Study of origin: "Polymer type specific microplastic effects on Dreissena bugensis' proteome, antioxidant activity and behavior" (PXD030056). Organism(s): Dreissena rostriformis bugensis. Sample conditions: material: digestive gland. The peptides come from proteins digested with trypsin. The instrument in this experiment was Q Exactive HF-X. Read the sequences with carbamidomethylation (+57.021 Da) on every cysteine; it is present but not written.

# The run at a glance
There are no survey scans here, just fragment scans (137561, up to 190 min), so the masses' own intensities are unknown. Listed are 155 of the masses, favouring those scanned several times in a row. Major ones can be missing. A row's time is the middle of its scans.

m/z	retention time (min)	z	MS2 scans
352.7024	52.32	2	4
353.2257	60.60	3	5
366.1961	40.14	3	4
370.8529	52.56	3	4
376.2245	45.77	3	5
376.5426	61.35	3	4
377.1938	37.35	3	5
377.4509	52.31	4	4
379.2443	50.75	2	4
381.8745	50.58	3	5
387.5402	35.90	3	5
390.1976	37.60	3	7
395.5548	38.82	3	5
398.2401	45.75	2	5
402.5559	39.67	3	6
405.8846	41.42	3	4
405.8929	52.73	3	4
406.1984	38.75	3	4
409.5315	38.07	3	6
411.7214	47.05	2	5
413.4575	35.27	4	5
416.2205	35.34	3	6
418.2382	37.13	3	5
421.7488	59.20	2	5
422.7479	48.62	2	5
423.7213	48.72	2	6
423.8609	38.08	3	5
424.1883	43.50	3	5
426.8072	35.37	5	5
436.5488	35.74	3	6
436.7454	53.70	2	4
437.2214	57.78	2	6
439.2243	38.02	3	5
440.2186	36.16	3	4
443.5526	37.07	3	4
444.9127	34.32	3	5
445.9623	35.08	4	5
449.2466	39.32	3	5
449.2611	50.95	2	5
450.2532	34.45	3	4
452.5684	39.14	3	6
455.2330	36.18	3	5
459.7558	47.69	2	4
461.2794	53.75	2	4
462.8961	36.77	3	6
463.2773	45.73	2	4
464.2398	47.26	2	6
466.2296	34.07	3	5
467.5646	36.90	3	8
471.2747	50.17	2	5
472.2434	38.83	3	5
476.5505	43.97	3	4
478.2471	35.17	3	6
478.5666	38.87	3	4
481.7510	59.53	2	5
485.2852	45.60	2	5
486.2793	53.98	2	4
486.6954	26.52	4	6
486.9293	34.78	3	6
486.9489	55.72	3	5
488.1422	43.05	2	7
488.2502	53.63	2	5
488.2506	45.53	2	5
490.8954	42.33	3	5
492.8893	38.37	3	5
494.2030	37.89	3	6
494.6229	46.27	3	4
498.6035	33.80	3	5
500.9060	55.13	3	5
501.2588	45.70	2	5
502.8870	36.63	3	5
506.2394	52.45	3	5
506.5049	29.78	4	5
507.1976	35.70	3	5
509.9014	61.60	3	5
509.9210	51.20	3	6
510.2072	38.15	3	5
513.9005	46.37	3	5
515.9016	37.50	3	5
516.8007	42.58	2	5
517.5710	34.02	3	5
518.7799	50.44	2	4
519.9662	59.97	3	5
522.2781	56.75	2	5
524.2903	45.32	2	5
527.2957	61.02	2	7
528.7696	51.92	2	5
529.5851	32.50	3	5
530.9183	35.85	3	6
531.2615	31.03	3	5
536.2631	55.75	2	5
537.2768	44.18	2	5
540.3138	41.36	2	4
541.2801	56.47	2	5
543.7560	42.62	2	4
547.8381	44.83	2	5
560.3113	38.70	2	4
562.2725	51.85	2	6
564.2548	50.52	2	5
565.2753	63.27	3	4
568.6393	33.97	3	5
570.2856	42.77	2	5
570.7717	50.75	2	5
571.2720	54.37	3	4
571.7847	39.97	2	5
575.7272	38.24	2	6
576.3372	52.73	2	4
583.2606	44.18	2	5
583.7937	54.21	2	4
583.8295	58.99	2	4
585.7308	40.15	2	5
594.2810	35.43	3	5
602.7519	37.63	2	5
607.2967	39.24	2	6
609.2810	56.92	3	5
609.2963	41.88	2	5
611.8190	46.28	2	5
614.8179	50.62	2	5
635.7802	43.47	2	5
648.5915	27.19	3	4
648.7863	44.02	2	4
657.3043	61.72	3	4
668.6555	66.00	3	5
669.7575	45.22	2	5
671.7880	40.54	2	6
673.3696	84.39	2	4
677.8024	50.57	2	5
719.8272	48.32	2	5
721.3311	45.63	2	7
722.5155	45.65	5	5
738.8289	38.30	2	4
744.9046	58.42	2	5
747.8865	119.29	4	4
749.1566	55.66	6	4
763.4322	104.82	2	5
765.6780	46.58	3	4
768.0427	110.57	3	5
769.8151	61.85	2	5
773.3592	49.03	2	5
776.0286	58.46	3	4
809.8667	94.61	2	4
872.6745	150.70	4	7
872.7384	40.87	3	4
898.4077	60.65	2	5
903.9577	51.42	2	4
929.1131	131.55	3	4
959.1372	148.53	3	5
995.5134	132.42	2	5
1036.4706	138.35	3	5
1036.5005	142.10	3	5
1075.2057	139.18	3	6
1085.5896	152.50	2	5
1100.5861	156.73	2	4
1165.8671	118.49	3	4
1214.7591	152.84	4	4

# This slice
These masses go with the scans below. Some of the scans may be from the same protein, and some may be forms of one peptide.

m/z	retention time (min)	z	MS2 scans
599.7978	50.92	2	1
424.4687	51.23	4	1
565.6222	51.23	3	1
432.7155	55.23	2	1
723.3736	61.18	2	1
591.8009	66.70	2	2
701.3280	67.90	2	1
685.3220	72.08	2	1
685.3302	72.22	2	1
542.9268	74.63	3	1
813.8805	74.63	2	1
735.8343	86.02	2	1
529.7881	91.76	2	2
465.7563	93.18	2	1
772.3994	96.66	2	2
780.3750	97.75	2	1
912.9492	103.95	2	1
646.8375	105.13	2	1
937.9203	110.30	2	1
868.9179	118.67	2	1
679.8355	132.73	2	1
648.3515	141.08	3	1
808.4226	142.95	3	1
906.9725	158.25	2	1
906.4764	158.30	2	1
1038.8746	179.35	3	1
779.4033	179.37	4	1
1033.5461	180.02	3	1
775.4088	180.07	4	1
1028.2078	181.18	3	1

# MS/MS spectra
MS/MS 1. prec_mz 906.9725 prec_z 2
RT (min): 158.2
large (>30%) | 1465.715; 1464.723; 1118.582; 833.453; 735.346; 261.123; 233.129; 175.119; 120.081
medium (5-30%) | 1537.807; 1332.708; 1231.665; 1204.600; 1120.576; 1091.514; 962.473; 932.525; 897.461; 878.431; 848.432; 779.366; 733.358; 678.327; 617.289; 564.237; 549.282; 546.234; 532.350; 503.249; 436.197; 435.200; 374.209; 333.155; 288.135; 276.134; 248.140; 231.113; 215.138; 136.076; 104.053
Proposed peptides:
1) QFGFTLGEVPISFVDR with an M+1 precursor (confident)
Source protein: Dolichol-phosphate mannosyltransferase subunit 1 (DPMN_038764, A0A9D4MDD1, Dreissena polymorpha)
Marked peaks: F immonium 120.081, y1 175.119, a2 248.140, b2 276.134, b3 333.155, b5-17 564.237, b7-18 733.358, y7 833.453, parent-18(2+) 897.461, y8 932.525, y10 1118.582, y11 1231.665, y12 1332.708

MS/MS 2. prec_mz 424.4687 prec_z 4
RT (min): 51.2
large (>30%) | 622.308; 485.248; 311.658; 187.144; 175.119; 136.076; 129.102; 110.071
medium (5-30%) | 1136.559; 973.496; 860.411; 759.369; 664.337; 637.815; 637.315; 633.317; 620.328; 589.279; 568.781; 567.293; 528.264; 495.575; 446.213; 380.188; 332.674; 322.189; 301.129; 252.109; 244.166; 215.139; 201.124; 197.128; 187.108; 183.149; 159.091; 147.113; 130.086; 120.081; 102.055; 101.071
Proposed peptides:
1) IPPNHYLTHHYFR (confident)
Source protein: Amine oxidase domain-containing protein (DPMN_036976, A0A9D4MCL2, Dreissena polymorpha)
Marked peaks: H immonium 110.071, F immonium 120.081, Y immonium 136.076, y1 175.119, a2 183.149, LT-28 internal 187.144, LT-18 internal 197.128, LT internal 215.139, NH internal 252.109, HY internal 301.129, y4(2+) 311.658, y2 322.189, y5(2+) 380.188, PPNH internal 446.213, y3 485.248, y11(3+) 495.575, y8(2+) 568.781, y4 622.308, y9(2+) 637.315, y9(2+)+i 637.815, y5 759.369, y6 860.411, y7 973.496, y8 1136.559

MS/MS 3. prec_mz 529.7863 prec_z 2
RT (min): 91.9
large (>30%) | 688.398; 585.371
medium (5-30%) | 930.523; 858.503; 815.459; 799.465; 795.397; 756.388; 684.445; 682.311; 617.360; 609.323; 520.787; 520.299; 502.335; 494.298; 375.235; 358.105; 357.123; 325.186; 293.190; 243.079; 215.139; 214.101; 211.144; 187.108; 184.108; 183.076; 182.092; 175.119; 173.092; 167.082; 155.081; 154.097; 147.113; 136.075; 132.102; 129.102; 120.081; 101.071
Proposed peptides:
1) QMDVPLLSR (leaning)
2) QMDVPILSR (doubtful)
Source protein: Amine oxidase domain-containing protein (DPMN_036976, A0A9D4MCL2, Dreissena polymorpha)
Marked peaks, assuming the first: a1 101.071, y1 175.119, PL internal 211.144, b2-17 243.079, y5(2+) 293.190, b3-18 357.123, b3-17 358.105, y3 375.235, parent-18(2+) 520.787, y5 585.371, y6 684.445, y7 799.465

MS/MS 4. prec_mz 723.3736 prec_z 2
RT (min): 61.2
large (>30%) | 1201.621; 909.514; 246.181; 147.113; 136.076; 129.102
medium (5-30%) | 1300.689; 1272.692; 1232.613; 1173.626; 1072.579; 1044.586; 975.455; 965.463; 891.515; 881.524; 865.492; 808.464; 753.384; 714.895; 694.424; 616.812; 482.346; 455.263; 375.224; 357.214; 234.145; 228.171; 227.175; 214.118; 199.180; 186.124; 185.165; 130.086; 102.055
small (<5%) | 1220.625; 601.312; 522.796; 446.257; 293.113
Proposed peptides:
1) NVGGWNKDVELSK (fairly confident)
Source protein: Amine oxidase domain-containing protein (DPMN_036976, A0A9D4MCL2, Dreissena polymorpha) (or a close relative)
Marked peaks: E immonium 102.055, y1-18 129.102, y1-17 130.086, y1 147.113, a2 186.124, b2 214.118, y2 234.145, y11(2+) 616.812

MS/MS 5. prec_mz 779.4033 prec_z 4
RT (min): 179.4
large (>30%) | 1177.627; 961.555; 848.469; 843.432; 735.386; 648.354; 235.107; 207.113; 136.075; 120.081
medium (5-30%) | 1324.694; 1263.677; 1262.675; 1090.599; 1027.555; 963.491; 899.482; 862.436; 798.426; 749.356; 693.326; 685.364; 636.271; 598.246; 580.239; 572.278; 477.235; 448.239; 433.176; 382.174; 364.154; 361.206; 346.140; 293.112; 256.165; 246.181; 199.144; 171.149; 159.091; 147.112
Proposed peptides:
1) VVGAGM[Oxidation]AGLAIAYELAQIGHNVTILEM[Oxidation]QGR (fairly confident)
Source protein: Amine oxidase domain-containing protein (DPMN_036976, A0A9D4MCL2, Dreissena polymorpha)
Marked peaks: Y immonium 136.075, a2 171.149, b2 199.144, b3 256.165, y5-64 572.278, y5 636.271, y6-64 685.364, y6 749.356, b10 843.432, y7 862.436, y8 963.491, b12 1027.555

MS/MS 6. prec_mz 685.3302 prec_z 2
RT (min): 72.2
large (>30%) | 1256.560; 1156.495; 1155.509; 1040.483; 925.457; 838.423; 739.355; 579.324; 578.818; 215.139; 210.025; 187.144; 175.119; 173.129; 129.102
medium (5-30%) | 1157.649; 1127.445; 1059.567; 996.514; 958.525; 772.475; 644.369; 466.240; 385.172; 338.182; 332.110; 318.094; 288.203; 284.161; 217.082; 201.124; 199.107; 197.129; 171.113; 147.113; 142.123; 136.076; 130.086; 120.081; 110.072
Proposed peptides:
1) ITDDSVCLQYR (fairly confident)
Source protein: Signal recognition particle 9 kDa protein (DPMN_088844, A0A9D4QXN0, Dreissena polymorpha)
Marked peaks: Y immonium 136.076, y1 175.119, a2 187.144, b2-18 197.129, b2 215.139, TD internal 217.082, DDS internal 318.094, TDD internal 332.110, y2 338.182, y3 466.240, y4 579.324, y5 739.355, y6 838.423, y7 925.457, y8 1040.483, y9 1155.509, y10 1256.560

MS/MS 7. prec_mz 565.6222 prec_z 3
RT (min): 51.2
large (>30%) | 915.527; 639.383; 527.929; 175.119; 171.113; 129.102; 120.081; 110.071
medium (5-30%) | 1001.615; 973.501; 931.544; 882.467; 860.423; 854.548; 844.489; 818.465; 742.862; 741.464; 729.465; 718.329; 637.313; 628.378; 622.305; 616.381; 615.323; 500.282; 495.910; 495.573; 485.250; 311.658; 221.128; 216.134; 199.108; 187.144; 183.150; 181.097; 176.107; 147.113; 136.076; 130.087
Same neutral mass as scan 2, at another charge and at about the same time. Recurring here: scan 2's y1, y3, y4, y4(2+), y6, y7, y9(2+) and y11(3+).
Proposed peptides:
1) IPPNHYLTHHYFR (confident)
Source protein: Amine oxidase domain-containing protein (DPMN_036976, A0A9D4MCL2, Dreissena polymorpha)
Marked peaks: H immonium 110.071, F immonium 120.081, Y immonium 136.076, y1 175.119, a2 183.150, y4(2+) 311.658, y3 485.250, y11(3+) 495.573, y11(3+)+i 495.910, y12(3+) 527.929, y4 622.305, y9(2+) 637.313, y11(2+) 742.862, y6 860.423, y7 973.501

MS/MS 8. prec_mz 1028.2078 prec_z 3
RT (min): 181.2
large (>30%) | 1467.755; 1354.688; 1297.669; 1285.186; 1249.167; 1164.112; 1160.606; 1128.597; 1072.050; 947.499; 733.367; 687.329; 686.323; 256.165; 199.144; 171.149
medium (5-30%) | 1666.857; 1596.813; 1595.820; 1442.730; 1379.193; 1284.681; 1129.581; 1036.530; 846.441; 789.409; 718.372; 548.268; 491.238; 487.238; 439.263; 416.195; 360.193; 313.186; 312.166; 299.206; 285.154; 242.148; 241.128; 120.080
Proposed peptides:
1) VVGAGMAGLAIAYELAQIGHNVTILEMQGR (confident)
Source protein: Amine oxidase domain-containing protein (DPMN_036976, A0A9D4MCL2, Dreissena polymorpha)
Marked peaks: a2 171.149, b2 199.144, QI internal 242.148, b3 256.165, VGAG internal 285.154, LAQ internal 313.186, y3 360.193, y4 491.238, y6 733.367, y14-18(2+) 789.409, y7 846.441, y8 947.499, y18(2+) 1036.530, y19(2+) 1072.050, y20(2+) 1128.597, y10 1160.606, y21(2+) 1164.112, y23(2+) 1249.167, y24(2+) 1284.681, y24(2+)+i 1285.186, y11 1297.669, y12 1354.688, y28(2+) 1442.730, y13 1467.755, y14 1595.820, y14+i 1596.813, y15 1666.857

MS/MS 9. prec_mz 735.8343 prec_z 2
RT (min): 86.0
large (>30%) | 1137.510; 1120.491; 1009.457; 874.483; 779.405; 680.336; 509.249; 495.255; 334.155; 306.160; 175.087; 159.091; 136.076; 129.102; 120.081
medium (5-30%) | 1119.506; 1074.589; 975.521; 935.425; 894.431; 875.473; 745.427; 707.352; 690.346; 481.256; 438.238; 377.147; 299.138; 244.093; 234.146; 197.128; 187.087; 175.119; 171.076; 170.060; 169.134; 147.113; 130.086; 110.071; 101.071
Proposed peptides:
1) FWQDDVGQGGFSK (confident)
Source protein: Amine oxidase domain-containing protein (DPMN_036976, A0A9D4MCL2, Dreissena polymorpha)
Marked peaks: Q immonium 101.071, F immonium 120.081, y1-18 129.102, y1-17 130.086, y1 147.113, W immonium 159.091, y2 234.146, QD internal 244.093, a2 306.160, b2 334.155, y4 438.238, y5 495.255, y7 680.336, y8 779.405, y9 894.431, y10 1009.457, y11-18 1119.506, y11-17 1120.491, y11 1137.510

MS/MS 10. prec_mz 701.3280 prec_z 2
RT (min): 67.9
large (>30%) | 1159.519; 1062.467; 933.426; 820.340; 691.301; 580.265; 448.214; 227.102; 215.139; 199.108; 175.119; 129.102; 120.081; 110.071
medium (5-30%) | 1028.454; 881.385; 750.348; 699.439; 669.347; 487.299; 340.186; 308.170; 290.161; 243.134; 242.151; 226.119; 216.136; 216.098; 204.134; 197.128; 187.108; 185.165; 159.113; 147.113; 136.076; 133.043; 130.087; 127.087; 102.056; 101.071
Proposed peptides: none found

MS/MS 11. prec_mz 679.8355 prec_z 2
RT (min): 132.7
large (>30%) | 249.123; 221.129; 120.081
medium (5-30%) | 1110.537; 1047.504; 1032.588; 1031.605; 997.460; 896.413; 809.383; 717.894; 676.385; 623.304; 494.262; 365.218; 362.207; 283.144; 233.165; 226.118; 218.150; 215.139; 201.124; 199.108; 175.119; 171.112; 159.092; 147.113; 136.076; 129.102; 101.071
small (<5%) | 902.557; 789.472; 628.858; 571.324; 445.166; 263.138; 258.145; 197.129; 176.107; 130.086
Proposed peptides:
1) TFLTSWEEFAK (confident)
Source protein: Signal recognition particle 9 kDa protein (DPMN_088844, A0A9D4QXN0, Dreissena polymorpha)
Marked peaks: F immonium 120.081, y1-18 129.102, y1-17 130.086, y1 147.113, W immonium 159.092, LT-18 internal 197.129, y2-17 201.124, LT internal 215.139, y2 218.150, a2 221.129, b2 249.123, b3 362.207, y3 365.218, y4 494.262, y5 623.304, y6 809.383, y7 896.413, y8 997.460, y9 1110.537

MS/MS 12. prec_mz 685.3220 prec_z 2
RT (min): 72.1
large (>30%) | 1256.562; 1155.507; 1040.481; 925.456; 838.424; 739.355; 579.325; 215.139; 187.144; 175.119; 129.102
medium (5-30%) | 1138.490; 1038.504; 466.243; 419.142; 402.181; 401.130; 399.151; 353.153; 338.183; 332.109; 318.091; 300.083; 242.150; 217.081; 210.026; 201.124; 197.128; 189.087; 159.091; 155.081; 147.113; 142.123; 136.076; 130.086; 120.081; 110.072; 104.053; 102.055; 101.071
The same precursor as scan 6 and at about the same time. Recurring here: that scan's y3, y4, y5, y6, y7, y8, y9 and y10.
Proposed peptides:
1) ITDDSVCLQYR (confident)
Source protein: Signal recognition particle 9 kDa protein (DPMN_088844, A0A9D4QXN0, Dreissena polymorpha)
Marked peaks: Q immonium 101.071, Y immonium 136.076, y1 175.119, a2 187.144, TD-28 internal 189.087, b2-18 197.128, b2 215.139, TD internal 217.081, LQ internal 242.150, DDS-18 internal 300.083, DDS internal 318.091, TDD internal 332.109, y2 338.183, CLQ internal 402.181, TDDS internal 419.142, y3 466.243, y4 579.325, y5 739.355, y6 838.424, y7 925.456, y8 1040.481, y9-17 1138.490, y9 1155.507, y10 1256.562

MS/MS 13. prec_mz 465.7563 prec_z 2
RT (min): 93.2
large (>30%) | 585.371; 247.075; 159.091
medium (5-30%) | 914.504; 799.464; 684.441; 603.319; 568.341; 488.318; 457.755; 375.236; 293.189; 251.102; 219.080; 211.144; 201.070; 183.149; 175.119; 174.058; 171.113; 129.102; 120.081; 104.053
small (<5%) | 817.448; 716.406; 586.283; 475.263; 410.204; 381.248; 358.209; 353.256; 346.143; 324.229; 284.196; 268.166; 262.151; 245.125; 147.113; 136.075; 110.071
Proposed peptides:
1) MDVPLLSR (leaning)
2) MDVPILSR (doubtful)
Source protein: Amine oxidase domain-containing protein (DPMN_036976, A0A9D4MCL2, Dreissena polymorpha)
Marked peaks, assuming the first: M immonium 104.053, y1 175.119, PL-28 internal 183.149, PL internal 211.144, a2 219.080, y2-17 245.125, b2 247.075, y2 262.151, y5(2+) 293.189, PLL internal 324.229, b3 346.143, y3-17 358.209, y3 375.236, y4 488.318, y5-17 568.341, y5 585.371, y6 684.441, y7 799.464

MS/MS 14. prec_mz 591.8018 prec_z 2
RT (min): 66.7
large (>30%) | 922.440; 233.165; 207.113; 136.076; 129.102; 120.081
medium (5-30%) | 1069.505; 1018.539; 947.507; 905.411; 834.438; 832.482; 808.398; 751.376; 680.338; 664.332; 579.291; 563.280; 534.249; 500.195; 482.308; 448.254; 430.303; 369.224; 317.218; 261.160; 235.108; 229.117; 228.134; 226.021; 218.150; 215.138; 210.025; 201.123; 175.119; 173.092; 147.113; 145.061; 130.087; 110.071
Proposed peptides:
1) LFNGATMATTR (confident)
Source protein: Mitochondrial dicarboxylate carrier (DPMN_027166, A0A9D4RD79, Dreissena polymorpha)
Marked peaks: F immonium 120.081, y1 175.119, a2 233.165, b2 261.160, y4 448.254, y5 579.291, y6 680.338, y7 751.376, y8 808.398, y9-17 905.411, y9 922.440, y10 1069.505

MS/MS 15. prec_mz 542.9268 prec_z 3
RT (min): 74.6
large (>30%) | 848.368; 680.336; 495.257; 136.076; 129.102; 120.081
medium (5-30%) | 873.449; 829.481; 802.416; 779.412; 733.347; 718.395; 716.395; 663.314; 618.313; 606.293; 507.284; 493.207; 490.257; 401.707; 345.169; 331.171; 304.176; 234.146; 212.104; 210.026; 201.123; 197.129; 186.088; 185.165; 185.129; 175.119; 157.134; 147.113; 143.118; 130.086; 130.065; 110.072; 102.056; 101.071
Relative to scan 9, the neutral mass is about 156.10 Da heavier. Recurring here: that scan's y1, y2, y5, y7 and y8. Shifted by that mass: that scan's b2 to 490.257 (b3 here).
Proposed peptides:
1) RFWQDDVGQGGFSK (confident)
Source protein: Amine oxidase domain-containing protein (DPMN_036976, A0A9D4MCL2, Dreissena polymorpha)
Marked peaks: Q immonium 101.071, F immonium 120.081, y1-18 129.102, y1-17 130.086, y1 147.113, GQ internal 186.088, y2 234.146, b2 304.176, b3 490.257, y5 495.257, y6-17 606.293, b4 618.313, y7-17 663.314, y7 680.336, b5 733.347, y8 779.412, b6 848.368

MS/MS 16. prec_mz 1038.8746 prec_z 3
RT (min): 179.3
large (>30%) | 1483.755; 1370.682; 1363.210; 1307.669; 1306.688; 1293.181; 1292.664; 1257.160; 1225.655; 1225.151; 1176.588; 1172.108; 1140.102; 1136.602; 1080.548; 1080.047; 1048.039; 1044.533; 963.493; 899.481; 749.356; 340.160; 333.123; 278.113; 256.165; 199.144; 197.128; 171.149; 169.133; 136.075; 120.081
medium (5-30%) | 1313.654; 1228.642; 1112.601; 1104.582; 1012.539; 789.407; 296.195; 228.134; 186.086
The same neutral mass as scan 5, at another charge and at about the same time. The peaks in common include scan 5's b2, b3, y6 and y8.
Proposed peptides:
1) VVGAGM[Oxidation]AGLAIAYELAQIGHNVTILEM[Oxidation]QGR (confident)
Source protein: Amine oxidase domain-containing protein (DPMN_036976, A0A9D4MCL2, Dreissena polymorpha)
Marked peaks: Y immonium 136.075, a2 171.149, QG internal 186.086, b2 199.144, VGA internal 228.134, b3 256.165, M[Oxidation]QG internal 333.123, y6 749.356, y8 963.493, y18(2+) 1044.533, y19(2+) 1080.047, y19(2+)+i 1080.548, y10-64 1112.601, y20(2+) 1136.602, y21-64(2+) 1140.102, y21(2+) 1172.108, y10 1176.588, y22(2+) 1228.642, y23(2+) 1257.160, y24(2+) 1292.664, y12-64 1306.688, y11 1313.654, y12 1370.682, y13 1483.755

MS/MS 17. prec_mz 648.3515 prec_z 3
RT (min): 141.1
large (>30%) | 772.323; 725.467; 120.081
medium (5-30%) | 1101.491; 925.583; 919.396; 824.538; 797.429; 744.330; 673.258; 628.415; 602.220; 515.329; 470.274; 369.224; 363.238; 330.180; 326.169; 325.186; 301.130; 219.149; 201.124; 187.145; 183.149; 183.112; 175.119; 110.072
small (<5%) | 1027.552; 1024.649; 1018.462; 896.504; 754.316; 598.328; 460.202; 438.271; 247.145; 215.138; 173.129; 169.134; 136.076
Proposed peptides:
1) TYEADAVFVTVPLNILR + a sodium ion in place of a proton (+21.982 Da) (site open) (fairly confident)
Source protein: Amine oxidase domain-containing protein (DPMN_036976, A0A9D4MCL2, Dreissena polymorpha)
Marked peaks: F immonium 120.081, Y immonium 136.076, VT-28 internal 173.129, y1 175.119, VT-18 internal 183.112, VT internal 201.124, VF-28 internal 219.149, VF internal 247.145, PLN internal 325.186, y6(2+) 363.238, PLNI internal 438.271, y4 515.329, y5 628.415, y6 725.467, b7 772.323, y7 824.538, b8 919.396, y8 925.583, b9 1018.462, y9 1024.649, b10-18 1101.491

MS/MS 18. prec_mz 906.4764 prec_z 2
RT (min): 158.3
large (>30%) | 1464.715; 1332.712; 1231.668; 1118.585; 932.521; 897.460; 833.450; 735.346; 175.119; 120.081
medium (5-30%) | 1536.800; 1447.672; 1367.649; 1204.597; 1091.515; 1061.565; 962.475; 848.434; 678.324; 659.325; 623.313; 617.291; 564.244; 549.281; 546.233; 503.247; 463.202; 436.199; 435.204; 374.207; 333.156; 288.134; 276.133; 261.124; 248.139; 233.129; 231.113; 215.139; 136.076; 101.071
Proposed peptides:
1) QFGFTLGEVPISFVDR (fairly confident)
Source protein: Dolichol-phosphate mannosyltransferase subunit 1 (DPMN_038764, A0A9D4MDD1, Dreissena polymorpha)
Marked peaks: a1 101.071, F immonium 120.081, y1 175.119, TL internal 215.139, a2 248.139, b2 276.133, b3 333.156, b4-17 463.202, b5-17 564.244, y5 623.313, y7 833.450, parent-18(2+) 897.460, y8 932.521, y9 1061.565, y10 1118.585, y11 1231.668, y12 1332.712, y14 1536.800

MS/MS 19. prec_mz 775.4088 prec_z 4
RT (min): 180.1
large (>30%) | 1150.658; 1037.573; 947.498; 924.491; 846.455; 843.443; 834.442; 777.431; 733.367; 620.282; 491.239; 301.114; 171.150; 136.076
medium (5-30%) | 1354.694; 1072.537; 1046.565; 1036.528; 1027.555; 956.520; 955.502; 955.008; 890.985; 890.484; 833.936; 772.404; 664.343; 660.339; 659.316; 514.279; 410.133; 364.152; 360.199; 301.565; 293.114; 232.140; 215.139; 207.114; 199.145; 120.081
Relative to scan 5, the neutral mass is about 15.98 Da lighter. Recurring here: that scan's b2, b10 and b12. Shifted by that mass: scan 5's y5 to 620.282, y6 to 733.367, y7 to 846.455, y8 to 947.498.
Proposed peptides:
1) VVGAGM[Oxidation]AGLAIAYELAQIGHNVTILEMQGR (confident)
Source protein: Amine oxidase domain-containing protein (DPMN_036976, A0A9D4MCL2, Dreissena polymorpha)
Marked peaks: Y immonium 136.076, a2 171.150, b2 199.145, TI internal 215.139, y2 232.140, YE internal 293.114, y3 360.199, AYE internal 364.152, y4 491.239, y5 620.282, b8 659.316, y6 733.367, b9 772.404, y15(2+) 833.936, y15(2+)+i 834.442, b10 843.443, y7 846.455, y16(2+) 890.484, y16(2+)+i 890.985, y8 947.498, y17(2+) 955.008, y17(2+)+i 955.502, b11 956.520, b12 1027.555, y18(2+) 1036.528, y9 1046.565, y12 1354.694

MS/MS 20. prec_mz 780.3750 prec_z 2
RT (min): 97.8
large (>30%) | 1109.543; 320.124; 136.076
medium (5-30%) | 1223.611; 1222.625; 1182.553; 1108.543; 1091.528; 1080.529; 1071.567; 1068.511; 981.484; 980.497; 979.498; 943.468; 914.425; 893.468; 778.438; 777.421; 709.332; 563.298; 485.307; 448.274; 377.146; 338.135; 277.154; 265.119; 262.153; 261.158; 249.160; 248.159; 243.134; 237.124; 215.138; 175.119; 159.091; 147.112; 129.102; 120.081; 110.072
Proposed peptides:
1) TYINPYVQFGDSR (fairly confident)
2) SSYLESDTLDSLTK with an M+1 precursor (doubtful)
Source protein: Uncharacterized protein (DPMN_030957, A0A9D4M0Y7, Dreissena polymorpha)
Marked peaks, assuming the first: F immonium 120.081, Y immonium 136.076, y1 175.119, a2 237.124, YI-28 internal 249.160, y2 262.153, b2 265.119, YI internal 277.154, FGD internal 320.124, y6 709.332, b8 979.498, y9 1068.511, b9-18 1108.543, y10 1182.553

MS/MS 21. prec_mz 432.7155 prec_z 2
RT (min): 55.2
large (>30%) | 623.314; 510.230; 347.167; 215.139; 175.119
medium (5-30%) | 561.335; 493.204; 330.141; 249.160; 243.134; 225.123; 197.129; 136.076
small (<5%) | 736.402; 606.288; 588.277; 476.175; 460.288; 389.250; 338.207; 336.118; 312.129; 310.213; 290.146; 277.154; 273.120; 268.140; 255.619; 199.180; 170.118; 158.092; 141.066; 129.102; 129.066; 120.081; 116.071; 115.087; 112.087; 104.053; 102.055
Proposed peptides:
1) DGMTALTR (fairly confident)
Source protein: Amine oxidase domain-containing protein (DPMN_036976, A0A9D4MCL2, Dreissena polymorpha)
Marked peaks: M immonium 104.053, R-17 immonium 112.087, y1-17 158.092, y1 175.119, y3 389.250, y4 460.288, y5 561.335

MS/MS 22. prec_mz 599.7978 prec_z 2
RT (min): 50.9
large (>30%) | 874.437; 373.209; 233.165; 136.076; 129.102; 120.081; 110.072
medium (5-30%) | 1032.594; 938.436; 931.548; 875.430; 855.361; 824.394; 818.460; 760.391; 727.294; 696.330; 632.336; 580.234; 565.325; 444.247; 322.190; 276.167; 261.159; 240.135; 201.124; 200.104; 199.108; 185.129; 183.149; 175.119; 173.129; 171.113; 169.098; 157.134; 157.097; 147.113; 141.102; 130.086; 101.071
Relative to scan 14, the neutral mass is about 15.99 Da heavier. Shared peaks include scan 14's b2 and y1. Moved by the same mass: scan 14's y6 to 696.330, y8 to 824.394, y9 to 938.436.
Proposed peptides:
1) LFNGATM[Oxidation]ATTR (confident)
Source protein: Mitochondrial dicarboxylate carrier (DPMN_027166, A0A9D4RD79, Dreissena polymorpha)
Marked peaks: F immonium 120.081, y1 175.119, a2 233.165, b2 261.159, y2 276.167, y6-64 632.336, y6 696.330, y8-64 760.391, y8 824.394, y9-64 874.437, y9 938.436

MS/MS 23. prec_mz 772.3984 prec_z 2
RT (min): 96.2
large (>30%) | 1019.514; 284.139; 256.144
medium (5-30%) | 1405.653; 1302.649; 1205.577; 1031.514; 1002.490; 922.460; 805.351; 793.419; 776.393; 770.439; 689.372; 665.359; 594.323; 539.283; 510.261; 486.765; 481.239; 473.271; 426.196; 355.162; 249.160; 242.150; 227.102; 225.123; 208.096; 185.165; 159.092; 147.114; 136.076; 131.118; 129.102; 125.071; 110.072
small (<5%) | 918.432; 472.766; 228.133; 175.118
Proposed peptides:
1) LQPWPEQAINGYK (confident)
Source protein: Amine oxidase domain-containing protein (DPMN_036976, A0A9D4MCL2, Dreissena polymorpha)
Marked peaks: y1-18 129.102, Y immonium 136.076, y1 147.114, W immonium 159.092, b2-17 225.123, PE internal 227.102, IN internal 228.133, b2 242.150, PW-28 internal 256.144, PW internal 284.139, PEQ internal 355.162, PEQA internal 426.196, y4 481.239, y9(2+) 510.261, PEQAI internal 539.283, y5 594.323, y6 665.359, y7-17 776.393, y7 793.419, y8 922.460, y9-17 1002.490, y9 1019.514, y11 1302.649

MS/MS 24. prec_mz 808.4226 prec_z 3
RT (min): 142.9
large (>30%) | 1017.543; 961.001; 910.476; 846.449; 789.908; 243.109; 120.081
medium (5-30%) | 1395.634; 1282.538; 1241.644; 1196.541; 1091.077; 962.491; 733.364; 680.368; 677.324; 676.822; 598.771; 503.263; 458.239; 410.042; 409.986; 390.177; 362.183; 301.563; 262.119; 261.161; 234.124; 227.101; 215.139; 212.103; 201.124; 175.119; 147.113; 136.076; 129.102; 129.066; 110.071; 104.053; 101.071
Proposed peptides: no confident match

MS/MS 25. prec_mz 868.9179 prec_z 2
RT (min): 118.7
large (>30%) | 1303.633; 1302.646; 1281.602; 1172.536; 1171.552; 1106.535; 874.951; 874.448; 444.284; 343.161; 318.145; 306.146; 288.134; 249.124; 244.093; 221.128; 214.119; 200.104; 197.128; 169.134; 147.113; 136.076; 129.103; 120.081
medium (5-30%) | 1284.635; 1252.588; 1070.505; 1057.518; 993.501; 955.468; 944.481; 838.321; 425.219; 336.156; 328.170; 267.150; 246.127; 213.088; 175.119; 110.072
Proposed peptides:
1) VNELPDEFSFDPVTK (fairly confident)
Source protein: Uncharacterized protein (DPMN_030957, A0A9D4M0Y7, Dreissena polymorpha)
Marked peaks: F immonium 120.081, y1-18 129.103, y1 147.113, b2 214.119, b3 343.161, y4 444.284, y11 1281.602

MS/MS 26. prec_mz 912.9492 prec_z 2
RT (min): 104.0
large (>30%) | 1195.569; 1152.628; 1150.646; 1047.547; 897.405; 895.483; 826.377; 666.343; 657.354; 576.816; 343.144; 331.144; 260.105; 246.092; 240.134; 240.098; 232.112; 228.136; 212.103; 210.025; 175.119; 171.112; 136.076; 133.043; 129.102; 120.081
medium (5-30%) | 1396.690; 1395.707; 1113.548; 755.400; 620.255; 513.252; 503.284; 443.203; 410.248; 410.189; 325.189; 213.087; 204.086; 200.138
Proposed peptides:
1) AVCVTVGQLACYDQIK (confident)
Source protein: Mitochondrial dicarboxylate carrier (DPMN_027166, A0A9D4RD79, Dreissena polymorpha)
Marked peaks: y1-18 129.102, C(cam) immonium 133.043, Y immonium 136.076, b2 171.112, b3 331.144, y4 503.284, b5-18 513.252, y5 666.343, y6 826.377, y7 897.405, y10 1195.569, y12 1395.707

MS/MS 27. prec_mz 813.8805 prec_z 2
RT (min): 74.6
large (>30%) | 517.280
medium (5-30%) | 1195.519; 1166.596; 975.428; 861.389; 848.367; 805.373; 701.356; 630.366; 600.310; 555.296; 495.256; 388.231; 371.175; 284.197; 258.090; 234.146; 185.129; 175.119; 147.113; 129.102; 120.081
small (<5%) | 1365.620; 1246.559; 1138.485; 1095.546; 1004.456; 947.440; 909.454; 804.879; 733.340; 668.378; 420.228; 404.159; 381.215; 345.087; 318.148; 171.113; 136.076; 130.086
Same neutral mass as scan 15, in a different charge state and at about the same time. Shared peaks include that scan's b5, b6, y1, y2 and y5.
Proposed peptides:
1) RFWQDDVGQGGFSK (fairly confident)
Source protein: Amine oxidase domain-containing protein (DPMN_036976, A0A9D4MCL2, Dreissena polymorpha)
Marked peaks: F immonium 120.081, y1-18 129.102, y1-17 130.086, y1 147.113, y2 234.146, y3 381.215, y4-18 420.228, y5 495.256, b4-18 600.310, b5 733.340, parent-18(2+) 804.879, parent-17(2+) 805.373, b6 848.367, b7 947.440, b8 1004.456, b11 1246.559
Looks chimeric with: IGLM[Oxidation]GYNCTPDNVR (2+, m/z 813.38): b2 171.113, y1 175.119, b3 284.197, y3 388.231, y6 701.356, y7 861.389, y8 975.428, y10 1195.519

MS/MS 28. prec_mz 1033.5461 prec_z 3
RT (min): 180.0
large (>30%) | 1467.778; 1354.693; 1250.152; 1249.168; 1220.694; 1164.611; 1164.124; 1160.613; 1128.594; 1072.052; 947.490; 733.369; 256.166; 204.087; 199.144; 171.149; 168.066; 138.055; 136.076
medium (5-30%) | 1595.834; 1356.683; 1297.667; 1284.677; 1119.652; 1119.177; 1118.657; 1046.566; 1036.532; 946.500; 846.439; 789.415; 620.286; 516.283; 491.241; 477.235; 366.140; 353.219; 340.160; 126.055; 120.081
Same neutral mass as scan 19, in a different charge state and at about the same time. The peaks in common include scan 19's b2, y4, y5, y6, y8, y9, y12 and y18(2+).
Proposed peptides:
1) VVGAGM[Oxidation]AGLAIAYELAQIGHNVTILEMQGR (confident)
Source protein: Amine oxidase domain-containing protein (DPMN_036976, A0A9D4MCL2, Dreissena polymorpha)
Marked peaks: Y immonium 136.076, a2 171.149, b2 199.144, b3 256.166, IAYE internal 477.235, y4 491.241, y5 620.286, y6 733.369, y14-18(2+) 789.415, y17-17(2+) 946.500, y8 947.490, y18(2+) 1036.532, y9 1046.566, y19(2+) 1072.052, y20(2+) 1128.594, y10 1160.613, y21(2+) 1164.124, y23(2+) 1249.168, y24(2+) 1284.677, y11 1297.667, y12 1354.693, y13 1467.778, y14 1595.834

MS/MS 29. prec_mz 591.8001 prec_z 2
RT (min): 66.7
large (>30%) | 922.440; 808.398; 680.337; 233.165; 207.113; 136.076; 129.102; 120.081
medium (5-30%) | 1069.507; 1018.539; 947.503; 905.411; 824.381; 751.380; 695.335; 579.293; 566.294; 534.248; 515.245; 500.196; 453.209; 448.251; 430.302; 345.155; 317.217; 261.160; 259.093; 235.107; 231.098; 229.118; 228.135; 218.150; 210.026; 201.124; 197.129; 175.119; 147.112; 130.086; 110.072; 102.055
Same precursor as scan 14 and at about the same time. Recurring here: scan 14's y1, y4, y5, y6, y7, y8, y9 and y10.
Proposed peptides:
1) LFNGATMATTR (confident)
Source protein: Mitochondrial dicarboxylate carrier (DPMN_027166, A0A9D4RD79, Dreissena polymorpha)
Marked peaks: F immonium 120.081, y1 175.119, a2 233.165, b2 261.160, y4 448.251, y9-17(2+) 453.209, y5 579.293, y6 680.337, y7 751.380, y8 808.398, y9-17 905.411, y9 922.440, y10 1069.507

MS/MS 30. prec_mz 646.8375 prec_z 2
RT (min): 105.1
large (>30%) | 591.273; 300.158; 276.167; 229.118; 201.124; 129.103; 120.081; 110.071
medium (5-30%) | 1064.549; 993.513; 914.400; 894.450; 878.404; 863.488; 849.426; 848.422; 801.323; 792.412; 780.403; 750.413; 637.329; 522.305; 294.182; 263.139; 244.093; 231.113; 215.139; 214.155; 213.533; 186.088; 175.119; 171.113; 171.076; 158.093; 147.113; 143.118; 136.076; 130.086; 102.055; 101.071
Proposed peptides:
1) DIAVNGPQGFFK (confident)
Source protein: Mitochondrial dicarboxylate carrier (DPMN_027166, A0A9D4RD79, Dreissena polymorpha)
Marked peaks: Q immonium 101.071, F immonium 120.081, y1-18 129.103, y1-17 130.086, y1 147.113, a2 201.124, b2 229.118, y2 294.182, b3 300.158, y7 780.403, y8 894.450, y9 993.513, y10 1064.549

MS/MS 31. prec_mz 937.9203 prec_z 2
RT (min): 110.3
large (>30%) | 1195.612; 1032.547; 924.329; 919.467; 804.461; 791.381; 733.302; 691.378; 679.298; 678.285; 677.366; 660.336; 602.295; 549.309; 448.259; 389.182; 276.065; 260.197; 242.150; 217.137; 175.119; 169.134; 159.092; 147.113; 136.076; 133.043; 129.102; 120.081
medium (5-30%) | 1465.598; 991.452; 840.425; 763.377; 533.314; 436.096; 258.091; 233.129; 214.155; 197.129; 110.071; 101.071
Proposed peptides:
1) LMCDCYNNLSACLLK (confident)
Source protein: Uncharacterized protein (DPMN_090316, A0A9D4QZP0, Dreissena polymorpha)
Marked peaks: y1-18 129.102, C(cam) immonium 133.043, Y immonium 136.076, y1 147.113, a2 217.137, y2 260.197, CDC internal 436.096, y4 533.314, y6 691.378, y7 804.461, y9 1032.547, y10 1195.612

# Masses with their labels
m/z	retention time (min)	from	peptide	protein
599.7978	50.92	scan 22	LFNGATM[Oxidation]ATTR	Mitochondrial dicarboxylate carrier (A0A9D4RD79)
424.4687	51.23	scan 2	IPPNHYLTHHYFR	Amine oxidase domain-containing protein (A0A9D4MCL2)
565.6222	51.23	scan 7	IPPNHYLTHHYFR	Amine oxidase domain-containing protein (A0A9D4MCL2)
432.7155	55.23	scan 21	DGMTALTR	Amine oxidase domain-containing protein (A0A9D4MCL2)
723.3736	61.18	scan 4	NVGGWNKDVELSK	Amine oxidase domain-containing protein (A0A9D4MCL2) (or a close relative)
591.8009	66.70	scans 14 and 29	LFNGATMATTR	Mitochondrial dicarboxylate carrier (A0A9D4RD79)
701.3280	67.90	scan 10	unknown	-
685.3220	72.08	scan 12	ITDDSVCLQYR	Signal recognition particle 9 kDa protein (A0A9D4QXN0)
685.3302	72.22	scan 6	ITDDSVCLQYR	Signal recognition particle 9 kDa protein (A0A9D4QXN0)
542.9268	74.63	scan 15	RFWQDDVGQGGFSK	Amine oxidase domain-containing protein (A0A9D4MCL2)
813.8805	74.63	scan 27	RFWQDDVGQGGFSK	Amine oxidase domain-containing protein (A0A9D4MCL2)
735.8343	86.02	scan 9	FWQDDVGQGGFSK	Amine oxidase domain-containing protein (A0A9D4MCL2)
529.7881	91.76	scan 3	QMDVPLLSR (I or L uncertain)	Amine oxidase domain-containing protein (A0A9D4MCL2)
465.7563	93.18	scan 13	MDVPLLSR (I or L uncertain)	Amine oxidase domain-containing protein (A0A9D4MCL2)
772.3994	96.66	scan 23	LQPWPEQAINGYK	Amine oxidase domain-containing protein (A0A9D4MCL2)
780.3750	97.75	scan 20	TYINPYVQFGDSR	Uncharacterized protein (A0A9D4M0Y7)
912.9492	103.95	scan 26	AVCVTVGQLACYDQIK	Mitochondrial dicarboxylate carrier (A0A9D4RD79)
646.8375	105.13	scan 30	DIAVNGPQGFFK	Mitochondrial dicarboxylate carrier (A0A9D4RD79)
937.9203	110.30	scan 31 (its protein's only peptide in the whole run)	LMCDCYNNLSACLLK	Uncharacterized protein (A0A9D4QZP0) (rests on one peptide)
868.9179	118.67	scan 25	VNELPDEFSFDPVTK	Uncharacterized protein (A0A9D4M0Y7)
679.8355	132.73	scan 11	TFLTSWEEFAK	Signal recognition particle 9 kDa protein (A0A9D4QXN0)
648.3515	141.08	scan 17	TYEADAVFVTVPLNILR plus a sodium ion in place of a proton (+21.982 Da), site not determined	Amine oxidase domain-containing protein (A0A9D4MCL2)
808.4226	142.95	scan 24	unknown	-
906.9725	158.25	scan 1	QFGFTLGEVPISFVDR with an M+1 precursor	Dolichol-phosphate mannosyltransferase subunit 1 (A0A9D4MDD1)
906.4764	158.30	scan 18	QFGFTLGEVPISFVDR	Dolichol-phosphate mannosyltransferase subunit 1 (A0A9D4MDD1)
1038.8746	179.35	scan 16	VVGAGM[Oxidation]AGLAIAYELAQIGHNVTILEM[Oxidation]QGR	Amine oxidase domain-containing protein (A0A9D4MCL2)
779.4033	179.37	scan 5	VVGAGM[Oxidation]AGLAIAYELAQIGHNVTILEM[Oxidation]QGR	Amine oxidase domain-containing protein (A0A9D4MCL2)
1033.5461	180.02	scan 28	VVGAGM[Oxidation]AGLAIAYELAQIGHNVTILEMQGR	Amine oxidase domain-containing protein (A0A9D4MCL2)
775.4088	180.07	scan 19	VVGAGM[Oxidation]AGLAIAYELAQIGHNVTILEMQGR	Amine oxidase domain-containing protein (A0A9D4MCL2)
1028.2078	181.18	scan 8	VVGAGMAGLAIAYELAQIGHNVTILEMQGR	Amine oxidase domain-containing protein (A0A9D4MCL2)

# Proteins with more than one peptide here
- Scans 2, 3, 4, 5, 7, 8, 9, 13, 15, 16, 17, 19, 21, 23, 27 and 28: 10 peptides of Amine oxidase domain-containing protein (DPMN_036976, A0A9D4MCL2, Dreissena polymorpha). These scans cover residues 91-120, 144-156, 271-283, 316-323, 329-341, 376-401 and 425-438 of its 584 residues. 1 of the peptides could also come from a close relative.
- Scans 6, 11 and 12: 2 peptides of Signal recognition particle 9 kDa protein (DPMN_088844, A0A9D4QXN0, Dreissena polymorpha). These scans cover residues 2-12 and 42-52 of its 78 residues.
- Scans 14, 22, 26, 29 and 30: 3 peptides of Mitochondrial dicarboxylate carrier (DPMN_027166, A0A9D4RD79, Dreissena polymorpha). These scans cover residues 162-188 and 247-258 of its 293 residues.
- Scans 20 and 25: 2 peptides of Uncharacterized protein (DPMN_030957, A0A9D4M0Y7, Dreissena polymorpha). These scans cover residues 744-756 and 766-780 of its 1403 residues.